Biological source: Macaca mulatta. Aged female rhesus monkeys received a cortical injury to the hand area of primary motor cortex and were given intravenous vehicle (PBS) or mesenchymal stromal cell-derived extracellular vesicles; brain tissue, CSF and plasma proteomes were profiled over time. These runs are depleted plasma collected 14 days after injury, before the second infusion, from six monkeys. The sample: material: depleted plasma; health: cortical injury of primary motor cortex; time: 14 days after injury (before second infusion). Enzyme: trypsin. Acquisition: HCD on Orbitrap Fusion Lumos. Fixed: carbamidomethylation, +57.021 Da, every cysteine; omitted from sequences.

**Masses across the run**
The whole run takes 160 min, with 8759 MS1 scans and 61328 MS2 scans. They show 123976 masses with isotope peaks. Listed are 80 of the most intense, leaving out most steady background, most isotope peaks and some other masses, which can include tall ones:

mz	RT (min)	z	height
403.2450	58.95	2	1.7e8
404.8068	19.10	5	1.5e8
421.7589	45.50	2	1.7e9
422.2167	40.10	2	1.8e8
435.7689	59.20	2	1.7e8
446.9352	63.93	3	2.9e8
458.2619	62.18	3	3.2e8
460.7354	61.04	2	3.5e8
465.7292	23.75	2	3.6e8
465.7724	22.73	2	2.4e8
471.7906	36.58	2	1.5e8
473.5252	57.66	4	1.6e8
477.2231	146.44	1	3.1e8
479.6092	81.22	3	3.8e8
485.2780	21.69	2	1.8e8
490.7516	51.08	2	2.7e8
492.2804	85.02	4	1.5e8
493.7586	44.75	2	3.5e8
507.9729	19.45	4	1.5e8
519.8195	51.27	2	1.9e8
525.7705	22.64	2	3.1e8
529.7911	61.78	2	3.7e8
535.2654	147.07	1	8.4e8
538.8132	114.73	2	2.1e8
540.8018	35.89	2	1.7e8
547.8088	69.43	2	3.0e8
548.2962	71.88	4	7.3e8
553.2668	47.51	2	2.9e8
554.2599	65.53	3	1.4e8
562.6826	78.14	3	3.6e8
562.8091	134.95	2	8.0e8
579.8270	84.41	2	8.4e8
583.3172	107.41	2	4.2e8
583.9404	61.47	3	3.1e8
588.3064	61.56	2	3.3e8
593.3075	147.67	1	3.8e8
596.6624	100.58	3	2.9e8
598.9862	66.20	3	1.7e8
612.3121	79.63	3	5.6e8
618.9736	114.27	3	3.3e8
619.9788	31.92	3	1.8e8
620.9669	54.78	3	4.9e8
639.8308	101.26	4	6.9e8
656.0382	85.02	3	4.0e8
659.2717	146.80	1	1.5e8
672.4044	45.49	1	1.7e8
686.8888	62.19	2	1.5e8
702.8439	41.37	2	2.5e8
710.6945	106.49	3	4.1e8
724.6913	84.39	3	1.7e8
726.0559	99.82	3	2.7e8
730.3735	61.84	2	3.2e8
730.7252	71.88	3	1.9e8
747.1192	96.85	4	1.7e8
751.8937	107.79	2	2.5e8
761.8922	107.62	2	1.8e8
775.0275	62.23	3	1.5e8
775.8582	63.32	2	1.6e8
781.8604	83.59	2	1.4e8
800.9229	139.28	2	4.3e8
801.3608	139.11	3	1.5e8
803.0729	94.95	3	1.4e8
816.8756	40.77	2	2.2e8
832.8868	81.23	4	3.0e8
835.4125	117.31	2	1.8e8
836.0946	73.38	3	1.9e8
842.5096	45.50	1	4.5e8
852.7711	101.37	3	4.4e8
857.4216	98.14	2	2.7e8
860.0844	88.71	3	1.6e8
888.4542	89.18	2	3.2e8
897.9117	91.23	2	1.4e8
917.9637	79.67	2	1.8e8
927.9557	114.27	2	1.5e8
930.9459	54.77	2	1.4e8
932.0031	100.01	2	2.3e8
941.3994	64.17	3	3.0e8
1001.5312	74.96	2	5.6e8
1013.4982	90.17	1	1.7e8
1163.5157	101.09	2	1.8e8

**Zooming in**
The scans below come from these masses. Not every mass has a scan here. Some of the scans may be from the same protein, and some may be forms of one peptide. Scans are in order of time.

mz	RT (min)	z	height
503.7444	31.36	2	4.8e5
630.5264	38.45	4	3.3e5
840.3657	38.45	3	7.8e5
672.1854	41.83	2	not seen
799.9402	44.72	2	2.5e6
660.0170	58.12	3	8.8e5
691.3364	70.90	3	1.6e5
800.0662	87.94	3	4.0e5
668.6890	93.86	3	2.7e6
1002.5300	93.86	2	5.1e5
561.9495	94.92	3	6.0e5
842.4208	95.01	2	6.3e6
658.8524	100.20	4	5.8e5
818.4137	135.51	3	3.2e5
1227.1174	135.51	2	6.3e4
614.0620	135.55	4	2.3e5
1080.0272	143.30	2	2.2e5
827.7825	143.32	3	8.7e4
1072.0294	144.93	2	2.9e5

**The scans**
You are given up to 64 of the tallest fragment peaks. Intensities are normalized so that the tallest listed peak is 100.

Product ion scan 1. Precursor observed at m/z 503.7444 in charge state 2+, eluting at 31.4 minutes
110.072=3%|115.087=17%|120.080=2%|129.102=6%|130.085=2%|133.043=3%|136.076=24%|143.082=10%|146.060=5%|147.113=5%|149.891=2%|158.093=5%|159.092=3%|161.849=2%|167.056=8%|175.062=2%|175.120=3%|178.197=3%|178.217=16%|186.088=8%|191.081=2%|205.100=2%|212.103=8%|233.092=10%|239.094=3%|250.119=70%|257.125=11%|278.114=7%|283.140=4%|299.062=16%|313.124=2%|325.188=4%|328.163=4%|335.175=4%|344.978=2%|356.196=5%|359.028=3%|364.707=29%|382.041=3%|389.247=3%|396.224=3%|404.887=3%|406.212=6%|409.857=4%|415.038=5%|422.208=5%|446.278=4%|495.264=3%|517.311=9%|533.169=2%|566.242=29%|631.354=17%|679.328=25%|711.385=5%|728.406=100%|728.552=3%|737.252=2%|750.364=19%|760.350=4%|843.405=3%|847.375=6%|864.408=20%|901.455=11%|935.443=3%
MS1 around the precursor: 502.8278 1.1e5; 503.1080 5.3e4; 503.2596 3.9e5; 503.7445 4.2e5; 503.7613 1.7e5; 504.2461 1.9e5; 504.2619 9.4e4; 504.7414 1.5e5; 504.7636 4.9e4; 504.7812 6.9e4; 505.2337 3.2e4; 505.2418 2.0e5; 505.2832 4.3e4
Fragment ions: 147.113 (y1 +K); 335.175 (y3 +GM); 406.212 (y4 +A); 566.242 (y5 +C); 679.328 (y6 +L); 750.364 (y7 +A); 864.408 (y8 +N); 935.443 (y9 +A); 143.082 (b2 +AA); 257.125 (b3 +N); 328.163 (b4 +A); 129.102 (y1-H2O); 130.085 (y1-NH3); 847.375 (y8-NH3); 115.087 (a2); 133.043 (Imm-C(cam))
Possible peptides:
- AANALCAGMK	very high

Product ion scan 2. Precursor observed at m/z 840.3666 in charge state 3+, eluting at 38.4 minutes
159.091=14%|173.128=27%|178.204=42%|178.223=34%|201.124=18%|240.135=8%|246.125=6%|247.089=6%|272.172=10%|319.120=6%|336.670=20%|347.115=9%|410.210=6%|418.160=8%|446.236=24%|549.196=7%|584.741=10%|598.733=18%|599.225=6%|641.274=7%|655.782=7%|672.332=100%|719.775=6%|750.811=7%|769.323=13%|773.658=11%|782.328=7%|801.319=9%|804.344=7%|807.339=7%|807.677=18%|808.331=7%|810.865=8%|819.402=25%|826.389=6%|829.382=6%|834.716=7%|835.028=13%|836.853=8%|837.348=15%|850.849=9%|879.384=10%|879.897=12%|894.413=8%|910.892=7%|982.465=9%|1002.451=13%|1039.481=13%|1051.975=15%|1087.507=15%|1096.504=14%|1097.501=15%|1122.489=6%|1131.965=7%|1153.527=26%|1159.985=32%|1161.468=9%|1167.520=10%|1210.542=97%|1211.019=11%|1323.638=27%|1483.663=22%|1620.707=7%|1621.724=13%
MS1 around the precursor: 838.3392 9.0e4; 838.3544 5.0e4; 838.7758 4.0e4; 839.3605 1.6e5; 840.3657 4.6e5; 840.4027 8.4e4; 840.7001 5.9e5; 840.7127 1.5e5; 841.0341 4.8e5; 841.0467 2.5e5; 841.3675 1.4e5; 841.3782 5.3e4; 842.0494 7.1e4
Fragment ions: 272.172 (y2 +PR); 446.236 (y4 +SS); 672.332 (y6 +PE); 336.670 (y6^2+); 819.402 (y7 +F); 982.465 (y8 +Y); 1039.481 (y9 +G); 1096.504 (y10 +G); 1153.527 (y11 +G); 1210.542 (y12 +G); 1323.638 (y13 +I); 1483.663 (y14 +C); 1620.707 (y15 +H); 810.865 (y15^2+); 1159.985 (y21^2+); 773.658 (y21^3+); 807.339 (y22^3+ +T); 201.124 (b2 +VT); 598.733 (b10^2+); 769.323 (b15^2+); 850.849 (b16^2+ +Y); 240.135 (b3-H2O); 173.128 (a2); 807.677 (y22^3+ isotope); 1097.501 (y10 isotope)
Possible peptides:
- VTGCNTEHHCIGGGGYFPESSPR	very high

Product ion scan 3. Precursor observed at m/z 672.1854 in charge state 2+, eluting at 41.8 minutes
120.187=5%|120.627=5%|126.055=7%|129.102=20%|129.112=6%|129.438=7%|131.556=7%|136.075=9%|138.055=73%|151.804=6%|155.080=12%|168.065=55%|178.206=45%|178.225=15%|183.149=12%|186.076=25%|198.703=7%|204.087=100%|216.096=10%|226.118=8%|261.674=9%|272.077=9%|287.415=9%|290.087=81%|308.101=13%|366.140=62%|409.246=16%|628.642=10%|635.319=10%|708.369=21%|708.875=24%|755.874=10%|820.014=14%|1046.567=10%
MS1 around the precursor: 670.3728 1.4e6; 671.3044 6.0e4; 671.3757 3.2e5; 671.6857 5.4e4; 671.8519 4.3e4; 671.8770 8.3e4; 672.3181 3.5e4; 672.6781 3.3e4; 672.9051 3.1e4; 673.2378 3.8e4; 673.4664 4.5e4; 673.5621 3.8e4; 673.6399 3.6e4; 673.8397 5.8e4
Fragment ions: none
Possible peptides: none found

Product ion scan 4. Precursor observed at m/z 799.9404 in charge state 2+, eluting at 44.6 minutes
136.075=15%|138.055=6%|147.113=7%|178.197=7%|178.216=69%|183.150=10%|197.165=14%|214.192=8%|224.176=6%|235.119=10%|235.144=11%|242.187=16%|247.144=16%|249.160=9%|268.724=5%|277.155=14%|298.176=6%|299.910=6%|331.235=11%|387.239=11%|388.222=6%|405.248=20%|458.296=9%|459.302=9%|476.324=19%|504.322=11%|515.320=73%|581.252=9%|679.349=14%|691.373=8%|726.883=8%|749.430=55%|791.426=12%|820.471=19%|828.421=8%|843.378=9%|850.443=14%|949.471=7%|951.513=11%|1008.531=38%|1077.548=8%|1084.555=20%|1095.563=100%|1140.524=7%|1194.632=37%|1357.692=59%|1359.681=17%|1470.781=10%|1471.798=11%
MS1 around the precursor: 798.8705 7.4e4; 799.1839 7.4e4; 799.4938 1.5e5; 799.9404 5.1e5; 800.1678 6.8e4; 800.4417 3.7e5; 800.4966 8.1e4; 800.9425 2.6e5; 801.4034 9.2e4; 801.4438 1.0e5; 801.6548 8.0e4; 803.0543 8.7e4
Fragment ions: none
Possible peptides: unidentified

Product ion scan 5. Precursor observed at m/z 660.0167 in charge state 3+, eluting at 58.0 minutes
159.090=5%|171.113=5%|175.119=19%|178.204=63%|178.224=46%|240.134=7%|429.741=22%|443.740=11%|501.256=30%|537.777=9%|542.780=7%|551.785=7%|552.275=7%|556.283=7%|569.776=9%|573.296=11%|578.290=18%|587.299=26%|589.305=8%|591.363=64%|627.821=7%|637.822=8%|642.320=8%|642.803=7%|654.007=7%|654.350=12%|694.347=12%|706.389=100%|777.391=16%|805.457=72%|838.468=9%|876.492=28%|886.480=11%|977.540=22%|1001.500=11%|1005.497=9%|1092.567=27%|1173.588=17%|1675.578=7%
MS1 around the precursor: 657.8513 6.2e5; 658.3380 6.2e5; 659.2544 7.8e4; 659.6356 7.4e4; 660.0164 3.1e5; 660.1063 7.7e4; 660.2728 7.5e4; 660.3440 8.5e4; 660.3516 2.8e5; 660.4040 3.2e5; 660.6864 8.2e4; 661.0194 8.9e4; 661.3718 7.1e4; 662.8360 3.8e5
Fragment ions: 175.119 (y1 +R); 591.363 (y5); 706.389 (y6 +D); 805.457 (y7 +V); 876.492 (y8 +A); 977.540 (y9 +T); 1092.567 (y10 +D); 886.480 (b8); 443.740 (b8^2+); 1001.500 (b9 +D); 501.256 (b9^2+); 551.785 (b10^2+ +T); 1173.588 (b11 +A); 587.299 (b11^2+); 694.347 (b13^2+ +VD); 429.741 (y8-H2O^2+); 537.777 (y10-H2O^2+); 542.780 (b10-H2O^2+); 578.290 (b11-H2O^2+); 627.821 (b12-H2O^2+); 654.007 (prec-H2O^3+); 654.350 (prec-NH3^3+); 171.113 (int. AV)
Possible peptides:
- SSEKRQAVDTAVDGVFIR	high

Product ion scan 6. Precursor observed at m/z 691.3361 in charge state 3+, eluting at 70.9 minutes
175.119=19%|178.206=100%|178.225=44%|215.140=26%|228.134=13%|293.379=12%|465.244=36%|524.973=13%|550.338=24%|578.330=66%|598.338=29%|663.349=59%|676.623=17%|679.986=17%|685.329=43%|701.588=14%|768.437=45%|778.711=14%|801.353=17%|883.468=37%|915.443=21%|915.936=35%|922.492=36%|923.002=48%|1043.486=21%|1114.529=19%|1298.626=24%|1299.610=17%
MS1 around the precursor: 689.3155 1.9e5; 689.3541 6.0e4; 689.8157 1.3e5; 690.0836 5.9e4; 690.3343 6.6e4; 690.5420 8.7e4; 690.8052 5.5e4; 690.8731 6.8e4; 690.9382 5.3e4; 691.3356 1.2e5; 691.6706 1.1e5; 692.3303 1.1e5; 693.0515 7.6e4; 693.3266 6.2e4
Fragment ions: 175.119 (y1 +R); 598.338 (y4 +YFL); 768.437 (y6 +GL); 883.468 (y7 +D); 1043.486 (y8 +C); 1114.529 (y9 +A); 1298.626 (y11 +PS); 915.443 (y15^2+); 215.140 (a2); 685.329 (prec-H2O^3+)
Possible peptides:
- EIKDKCPSACDGLYFLR	very high

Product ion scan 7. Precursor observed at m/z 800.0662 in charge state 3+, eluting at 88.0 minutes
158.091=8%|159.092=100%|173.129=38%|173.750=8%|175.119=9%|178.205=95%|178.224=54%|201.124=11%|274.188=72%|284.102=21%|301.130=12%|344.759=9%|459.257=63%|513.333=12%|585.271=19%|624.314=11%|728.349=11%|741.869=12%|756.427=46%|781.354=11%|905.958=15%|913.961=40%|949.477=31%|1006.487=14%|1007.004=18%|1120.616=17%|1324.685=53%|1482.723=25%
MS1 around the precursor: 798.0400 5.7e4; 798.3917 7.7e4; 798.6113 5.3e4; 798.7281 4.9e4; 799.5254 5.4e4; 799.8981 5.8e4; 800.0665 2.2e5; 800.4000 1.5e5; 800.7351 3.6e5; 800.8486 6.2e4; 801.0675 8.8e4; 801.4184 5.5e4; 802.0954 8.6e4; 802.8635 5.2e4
Fragment ions: 459.257 (y4); 756.427 (y7 +PSL); 1120.616 (y10 +LNH); 1482.723 (y13 +TCT); 741.869 (y13^2+); 913.961 (y17^2+); 949.477 (y18^2+ +A); 1006.487 (y19^2+ +N); 201.124 (b2 +SL); 173.129 (a2); 301.130 (int. WN); 159.092 (Imm-W)
Possible peptides:
- SLWNAGTSVTCTLNHPSLPSQK	high

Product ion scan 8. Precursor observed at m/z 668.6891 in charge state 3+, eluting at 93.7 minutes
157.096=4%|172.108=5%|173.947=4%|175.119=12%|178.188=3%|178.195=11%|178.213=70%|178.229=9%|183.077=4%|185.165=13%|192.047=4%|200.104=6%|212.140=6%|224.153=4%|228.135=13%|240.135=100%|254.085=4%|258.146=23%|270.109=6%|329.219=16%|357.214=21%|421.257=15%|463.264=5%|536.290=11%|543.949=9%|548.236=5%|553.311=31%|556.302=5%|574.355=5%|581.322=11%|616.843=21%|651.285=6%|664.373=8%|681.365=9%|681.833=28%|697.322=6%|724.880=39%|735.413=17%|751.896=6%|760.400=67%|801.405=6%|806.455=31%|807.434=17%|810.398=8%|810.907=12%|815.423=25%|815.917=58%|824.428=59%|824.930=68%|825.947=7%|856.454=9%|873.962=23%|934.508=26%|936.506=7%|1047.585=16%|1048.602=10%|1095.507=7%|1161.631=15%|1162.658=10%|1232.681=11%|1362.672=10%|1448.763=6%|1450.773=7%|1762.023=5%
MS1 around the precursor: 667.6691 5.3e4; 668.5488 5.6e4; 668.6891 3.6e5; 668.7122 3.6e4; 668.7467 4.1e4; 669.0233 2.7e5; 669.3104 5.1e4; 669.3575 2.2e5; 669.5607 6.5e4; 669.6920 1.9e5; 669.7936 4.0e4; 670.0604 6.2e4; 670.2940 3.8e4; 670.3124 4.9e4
Fragment ions: 175.119 (y1 +R); 421.257 (y3 +FV); 536.290 (y4 +D); 664.373 (y5 +K); 735.413 (y6 +A); 806.455 (y7 +A); 934.508 (y8 +Q); 1047.585 (y9 +L); 1161.631 (y10 +N); 581.322 (y10^2+); 1232.681 (y11 +A); 616.843 (y11^2+); 681.365 (y12^2+ +E); 1448.763 (y13 +S); 724.880 (y13^2+); 760.400 (y14^2+ +A); 824.428 (y15^2+ +Q); 873.962 (y16^2+ +V); 258.146 (b3 +GSL); 357.214 (b4 +V); 815.423 (y15-H2O^2+); 815.917 (y15-NH3^2+); 240.135 (b3-H2O); 1450.773 (b15-H2O); 329.219 (a4); 172.108 (int. QA-CO); 200.104 (int. QA); 228.135 (int. VQ); 824.930 (y15^2+ isotope)
Possible peptides:
- GSLVQASEANLQAAKDFVR	very high

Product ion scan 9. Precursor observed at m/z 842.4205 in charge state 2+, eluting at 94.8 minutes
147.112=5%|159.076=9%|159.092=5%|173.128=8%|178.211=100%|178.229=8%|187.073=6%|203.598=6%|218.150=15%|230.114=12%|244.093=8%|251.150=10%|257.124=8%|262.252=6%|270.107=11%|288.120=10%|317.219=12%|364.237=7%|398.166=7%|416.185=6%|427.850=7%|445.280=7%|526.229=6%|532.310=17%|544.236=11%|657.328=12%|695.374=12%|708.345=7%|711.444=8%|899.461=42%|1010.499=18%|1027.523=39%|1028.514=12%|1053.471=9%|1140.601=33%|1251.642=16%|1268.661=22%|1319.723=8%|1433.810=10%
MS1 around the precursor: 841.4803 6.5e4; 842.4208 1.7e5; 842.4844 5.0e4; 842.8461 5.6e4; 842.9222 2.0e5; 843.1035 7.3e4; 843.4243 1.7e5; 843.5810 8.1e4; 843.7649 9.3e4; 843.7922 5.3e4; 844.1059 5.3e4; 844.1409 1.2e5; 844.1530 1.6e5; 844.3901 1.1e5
Fragment ions: 147.112 (y1 +K); 218.150 (y2 +A); 317.219 (y3 +V); 445.280 (y4 +Q); 532.310 (y5 +S); 695.374 (y6 +Y); 899.461 (y8 +GF); 1027.523 (y9 +Q); 1140.601 (y10 +L); 1268.661 (y11 +Q); 187.073 (b2 +DA); 288.120 (b3 +T); 416.185 (b4 +Q); 544.236 (b5 +Q); 657.328 (b6 +L); 1010.499 (y9-NH3); 1251.642 (y11-NH3); 270.107 (b3-H2O); 398.166 (b4-H2O); 526.229 (b5-H2O); 159.076 (a2); 230.114 (int. TQ); 257.124 (int. QQ)
Possible peptides:
- DATQQLQGFYSQVAK	very high

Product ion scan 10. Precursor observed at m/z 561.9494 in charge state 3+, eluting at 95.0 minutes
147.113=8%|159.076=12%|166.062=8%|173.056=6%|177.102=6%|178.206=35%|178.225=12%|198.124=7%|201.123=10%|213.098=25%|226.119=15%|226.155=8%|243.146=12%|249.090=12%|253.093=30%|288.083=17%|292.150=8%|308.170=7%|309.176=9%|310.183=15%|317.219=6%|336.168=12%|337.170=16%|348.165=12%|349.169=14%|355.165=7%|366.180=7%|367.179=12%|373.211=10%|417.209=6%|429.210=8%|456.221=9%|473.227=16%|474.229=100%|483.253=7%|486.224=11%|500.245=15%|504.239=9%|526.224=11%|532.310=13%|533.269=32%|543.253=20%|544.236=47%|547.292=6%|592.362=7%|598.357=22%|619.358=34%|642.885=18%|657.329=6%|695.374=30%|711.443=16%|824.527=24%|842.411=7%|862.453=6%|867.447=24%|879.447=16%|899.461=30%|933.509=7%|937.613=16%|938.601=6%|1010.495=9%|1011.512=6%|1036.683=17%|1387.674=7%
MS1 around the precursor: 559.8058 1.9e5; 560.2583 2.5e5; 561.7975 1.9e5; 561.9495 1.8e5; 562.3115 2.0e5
The same neutral mass as scan 9, in a different charge state and at about the same time. The peaks in common include scan 9's b5, b6, y1, y3, y5, y6 and y8.
Fragment ions: 147.113 (y1 +K); 317.219 (y3 +VA); 532.310 (y5 +SQ); 695.374 (y6 +Y); 899.461 (y8 +GF); 544.236 (b5); 657.329 (b6 +L); 842.411 (b8 +QG); 201.123 (y2-NH3); 1010.495 (y9-NH3); 526.224 (b5-H2O); 159.076 (a2)
Possible peptides:
- DATQQLQGFYSQVAK	very high

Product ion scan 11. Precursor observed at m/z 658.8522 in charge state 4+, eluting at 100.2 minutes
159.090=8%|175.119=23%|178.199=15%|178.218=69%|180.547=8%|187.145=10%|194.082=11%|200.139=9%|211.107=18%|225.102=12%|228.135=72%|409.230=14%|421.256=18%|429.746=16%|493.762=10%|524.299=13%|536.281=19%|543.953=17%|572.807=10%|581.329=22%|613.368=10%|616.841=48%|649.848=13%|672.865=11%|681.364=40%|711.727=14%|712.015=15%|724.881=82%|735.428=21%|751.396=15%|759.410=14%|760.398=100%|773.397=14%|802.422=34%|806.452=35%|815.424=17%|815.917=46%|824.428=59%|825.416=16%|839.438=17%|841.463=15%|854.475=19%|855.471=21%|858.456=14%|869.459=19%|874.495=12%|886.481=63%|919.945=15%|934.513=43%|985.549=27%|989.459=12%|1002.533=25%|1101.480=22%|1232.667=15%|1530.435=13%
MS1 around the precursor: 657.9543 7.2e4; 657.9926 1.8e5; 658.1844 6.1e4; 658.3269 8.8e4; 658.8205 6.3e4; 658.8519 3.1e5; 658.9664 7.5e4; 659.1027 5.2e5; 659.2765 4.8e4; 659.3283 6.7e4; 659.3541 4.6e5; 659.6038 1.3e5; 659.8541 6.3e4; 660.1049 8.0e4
Compared with scan 8, this peptide measures about 628.33 Da heavier. Shared peaks include that scan's y8, y10^2+, y11, y11^2+, y12^2+, y13^2+, y14^2+ and y15^2+. Shifted by that mass: scan 8's b3 to 886.481 (b8 here), b4 to 985.549 (b9 here).
Fragment ions: 175.119 (y1 +R); 421.256 (y3 +FV); 536.281 (y4 +D); 806.452 (y7 +AAK); 934.513 (y8 +Q); 524.299 (y9^2+ +L); 581.329 (y10^2+ +N); 1232.667 (y11 +A); 616.841 (y11^2+); 681.364 (y12^2+ +E); 724.881 (y13^2+ +S); 760.398 (y14^2+ +A); 824.428 (y15^2+ +Q); 1002.533 (y19^2+); 802.422 (y22^3+ +SWK); 228.135 (b2 +VQ); 773.397 (b7); 886.481 (b8 +L); 985.549 (b9 +V); 572.807 (y10-NH3^2+); 751.396 (y14-H2O^2+); 815.424 (y15-H2O^2+); 815.917 (y15-NH3^2+); 211.107 (b2-NH3); 869.459 (b8-NH3); 200.139 (a2); 159.090 (Imm-W)
Possible peptides:
- VQSWKGSLVQASEANLQAAKDFVR	very high

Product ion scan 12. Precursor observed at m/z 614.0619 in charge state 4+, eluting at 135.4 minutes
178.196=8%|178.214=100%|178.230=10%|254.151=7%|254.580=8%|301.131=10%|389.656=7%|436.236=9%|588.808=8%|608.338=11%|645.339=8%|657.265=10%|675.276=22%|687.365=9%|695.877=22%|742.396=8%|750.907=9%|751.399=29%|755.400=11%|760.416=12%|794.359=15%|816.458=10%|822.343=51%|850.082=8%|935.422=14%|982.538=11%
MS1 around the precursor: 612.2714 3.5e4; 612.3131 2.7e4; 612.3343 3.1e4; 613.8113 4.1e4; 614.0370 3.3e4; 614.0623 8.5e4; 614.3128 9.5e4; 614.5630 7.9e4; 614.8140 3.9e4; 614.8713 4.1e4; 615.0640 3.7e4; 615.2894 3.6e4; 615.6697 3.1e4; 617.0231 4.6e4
Fragment ions: 608.338 (y5); 755.400 (y6 +F); 982.538 (y8 +NL); 588.808 (y10^2+ +GH); 695.877 (y12^2+ +TL); 816.458 (y14^2+ +LQ); 301.131 (b2 +YH); 675.276 (b6); 822.343 (b7 +F); 935.422 (b8 +L); 687.365 (y12-NH3^2+); 750.907 (y13-H2O^2+); 751.399 (y13-NH3^2+); 657.265 (b6-H2O)
Possible peptides:
- YHTDTGFLQTLGHNLFGLYQK	high

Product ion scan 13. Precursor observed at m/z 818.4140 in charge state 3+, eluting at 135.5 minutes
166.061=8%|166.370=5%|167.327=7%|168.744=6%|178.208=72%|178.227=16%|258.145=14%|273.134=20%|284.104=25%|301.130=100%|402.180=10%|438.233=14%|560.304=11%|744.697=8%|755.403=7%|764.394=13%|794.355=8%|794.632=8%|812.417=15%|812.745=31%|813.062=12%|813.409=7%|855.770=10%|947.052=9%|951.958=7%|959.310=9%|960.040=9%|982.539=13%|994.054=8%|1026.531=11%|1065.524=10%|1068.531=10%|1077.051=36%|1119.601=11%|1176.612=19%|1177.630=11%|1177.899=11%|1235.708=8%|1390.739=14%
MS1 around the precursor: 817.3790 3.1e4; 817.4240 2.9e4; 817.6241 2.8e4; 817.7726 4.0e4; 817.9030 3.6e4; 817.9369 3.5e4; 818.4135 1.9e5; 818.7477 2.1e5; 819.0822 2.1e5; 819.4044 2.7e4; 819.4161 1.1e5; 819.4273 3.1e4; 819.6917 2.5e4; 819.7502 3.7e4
The same neutral mass as scan 12, at another charge and at about the same time. The peaks in common include scan 12's b2, y6 and y8.
Fragment ions: 438.233 (y3 +YQK); 755.403 (y6 +FGL); 982.539 (y8 +NL); 1119.601 (y9 +H); 560.304 (y9^2+); 1176.612 (y10 +G); 1390.739 (y12 +TL); 1026.531 (y18^2+); 1077.051 (y19^2+ +T); 301.130 (b2 +YH); 402.180 (b3 +T); 951.958 (b17^2+); 258.145 (y2-NH3); 1068.531 (y19-NH3^2+); 273.134 (a2); 812.417 (prec-H2O^3+); 812.745 (prec-NH3^3+)
Possible peptides:
- YHTDTGFLQTLGHNLFGLYQK	high

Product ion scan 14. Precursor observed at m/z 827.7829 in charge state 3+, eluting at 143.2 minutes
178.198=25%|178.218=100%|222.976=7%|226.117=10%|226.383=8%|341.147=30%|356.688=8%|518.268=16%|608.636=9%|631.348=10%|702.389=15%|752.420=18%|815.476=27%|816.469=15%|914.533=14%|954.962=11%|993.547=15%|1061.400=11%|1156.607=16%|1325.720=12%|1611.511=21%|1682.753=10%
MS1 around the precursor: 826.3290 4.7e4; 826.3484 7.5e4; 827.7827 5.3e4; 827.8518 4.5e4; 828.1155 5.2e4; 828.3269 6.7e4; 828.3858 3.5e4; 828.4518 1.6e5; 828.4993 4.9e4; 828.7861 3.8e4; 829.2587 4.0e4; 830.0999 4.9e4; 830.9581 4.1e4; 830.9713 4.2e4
Fragment ions: 518.268 (y4); 631.348 (y5 +L); 702.389 (y6 +A); 815.476 (y7 +L); 914.533 (y8 +V); 1325.720 (y12); 752.420 (b7); 993.547 (b9 +LQ); 1156.607 (b10 +Y); 341.147 (int. PQD)
Possible peptides:
- PLLVDVDLQYPQDAVLALTQNR	high

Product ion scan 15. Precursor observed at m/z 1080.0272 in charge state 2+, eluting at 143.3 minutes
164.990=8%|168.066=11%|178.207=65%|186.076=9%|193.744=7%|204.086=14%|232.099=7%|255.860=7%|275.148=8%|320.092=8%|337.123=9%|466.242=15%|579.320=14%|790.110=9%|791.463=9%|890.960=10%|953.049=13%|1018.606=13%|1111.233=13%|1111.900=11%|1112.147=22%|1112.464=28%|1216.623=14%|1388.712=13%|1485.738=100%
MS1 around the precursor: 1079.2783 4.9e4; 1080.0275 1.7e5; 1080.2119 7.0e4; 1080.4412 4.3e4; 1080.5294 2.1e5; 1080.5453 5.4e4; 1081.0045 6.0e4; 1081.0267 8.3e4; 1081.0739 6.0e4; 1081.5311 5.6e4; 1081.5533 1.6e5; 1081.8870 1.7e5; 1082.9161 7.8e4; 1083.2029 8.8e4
Fragment ions: 466.242 (y4); 579.320 (y5 +L); 791.463 (y7 +LV); 1216.623 (y10 +YFD); 1388.712 (y12 +GD); 1485.738 (y13 +P); 320.092 (int. GDM(ox))
Possible peptides:
- ILGDM(ox)QPGDYFDLVLFGSR	high

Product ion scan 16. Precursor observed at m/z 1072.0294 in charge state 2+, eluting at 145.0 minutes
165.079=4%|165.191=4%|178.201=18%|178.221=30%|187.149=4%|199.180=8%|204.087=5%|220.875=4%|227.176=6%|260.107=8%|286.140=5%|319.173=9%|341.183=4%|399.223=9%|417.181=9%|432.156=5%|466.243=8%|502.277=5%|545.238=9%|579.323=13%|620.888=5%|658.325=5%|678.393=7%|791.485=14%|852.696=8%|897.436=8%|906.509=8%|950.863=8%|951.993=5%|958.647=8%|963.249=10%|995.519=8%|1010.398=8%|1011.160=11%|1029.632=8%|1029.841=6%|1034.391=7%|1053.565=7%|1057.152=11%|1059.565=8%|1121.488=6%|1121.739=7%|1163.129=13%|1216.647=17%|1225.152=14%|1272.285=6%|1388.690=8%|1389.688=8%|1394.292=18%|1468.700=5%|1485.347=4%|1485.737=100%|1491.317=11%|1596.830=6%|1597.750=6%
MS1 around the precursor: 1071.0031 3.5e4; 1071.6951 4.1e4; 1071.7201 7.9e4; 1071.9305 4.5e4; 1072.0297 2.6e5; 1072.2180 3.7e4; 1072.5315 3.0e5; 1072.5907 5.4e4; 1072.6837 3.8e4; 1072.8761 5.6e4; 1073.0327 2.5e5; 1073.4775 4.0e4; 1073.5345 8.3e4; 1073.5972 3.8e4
Relative to scan 15, this peptide measures about 16.00 Da lighter. Shared peaks include scan 15's y4, y5, y10, y12 and y13.
Fragment ions: 319.173 (y3 +GSR); 466.243 (y4 +F); 579.323 (y5 +L); 678.393 (y6 +V); 791.485 (y7 +L); 906.509 (y8 +D); 1053.565 (y9 +F); 1216.647 (y10 +Y); 1388.690 (y12 +GD); 1485.737 (y13 +P); 227.176 (b2 +IL); 399.223 (b4 +GD); 658.325 (b6 +MQ); 1468.700 (y13-NH3); 199.180 (a2); 260.107 (int. MQ); 286.140 (int. LGD); 417.181 (int. LGDM); 432.156 (int. GDMQ); 1389.688 (y12 isotope)
Possible peptides:
- ILGDMQPGDYFDLVLFGSR	very high

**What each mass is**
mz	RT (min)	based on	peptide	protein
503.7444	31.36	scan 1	AANALCAGMK	Fibrinogen C-terminal domain-containing protein (G7ME81)
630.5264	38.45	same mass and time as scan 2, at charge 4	VTGCNTEHHCIGGGGYFPESSPR	Fibrinogen C-terminal domain-containing protein (G7ME81)
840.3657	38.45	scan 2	VTGCNTEHHCIGGGGYFPESSPR	Fibrinogen C-terminal domain-containing protein (G7ME81)
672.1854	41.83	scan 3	unassigned	-
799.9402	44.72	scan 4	unassigned	-
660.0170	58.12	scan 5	SSEKRQAVDTAVDGVFIR	ITIH1
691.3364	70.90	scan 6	EIKDKCPSACDGLYFLR	Fibrinogen C-terminal domain-containing protein (G7ME81)
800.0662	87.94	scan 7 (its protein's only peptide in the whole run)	SLWNAGTSVTCTLNHPSLPSQK	Ig-like domain-containing protein (G7MWV8) (rests on one peptide)
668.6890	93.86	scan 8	GSLVQASEANLQAAKDFVR	ITIH1
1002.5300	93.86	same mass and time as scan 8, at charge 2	GSLVQASEANLQAAKDFVR	ITIH1
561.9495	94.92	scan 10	DATQQLQGFYSQVAK	ITIH1
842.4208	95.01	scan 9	DATQQLQGFYSQVAK	ITIH1
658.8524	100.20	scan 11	VQSWKGSLVQASEANLQAAKDFVR	ITIH1
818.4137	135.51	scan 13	YHTDTGFLQTLGHNLFGLYQK	Fibrinogen C-terminal domain-containing protein (G7ME81)
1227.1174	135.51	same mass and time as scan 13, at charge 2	YHTDTGFLQTLGHNLFGLYQK	Fibrinogen C-terminal domain-containing protein (G7ME81)
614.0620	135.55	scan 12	YHTDTGFLQTLGHNLFGLYQK	Fibrinogen C-terminal domain-containing protein (G7ME81)
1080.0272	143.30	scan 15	ILGDM(ox)QPGDYFDLVLFGSR	ITIH1
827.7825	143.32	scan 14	PLLVDVDLQYPQDAVLALTQNR	ITIH1
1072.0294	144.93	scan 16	ILGDMQPGDYFDLVLFGSR	ITIH1

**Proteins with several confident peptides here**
- Scans 1, 2, 6, 12 and 13: 4 peptides of Fibrinogen C-terminal domain-containing protein (EGK_01516, G7ME81). These scans cover residues 43-59, 169-189 and 246-278 of its 313 residues.
- Scans 5, 8, 9, 10, 11, 14, 15 and 16: 6 peptides of Inter-alpha-trypsin inhibitor heavy chain H1 (ITIH1, F7GAT9). These scans cover residues 37-54, 318-360 and 463-499 of its 911 residues.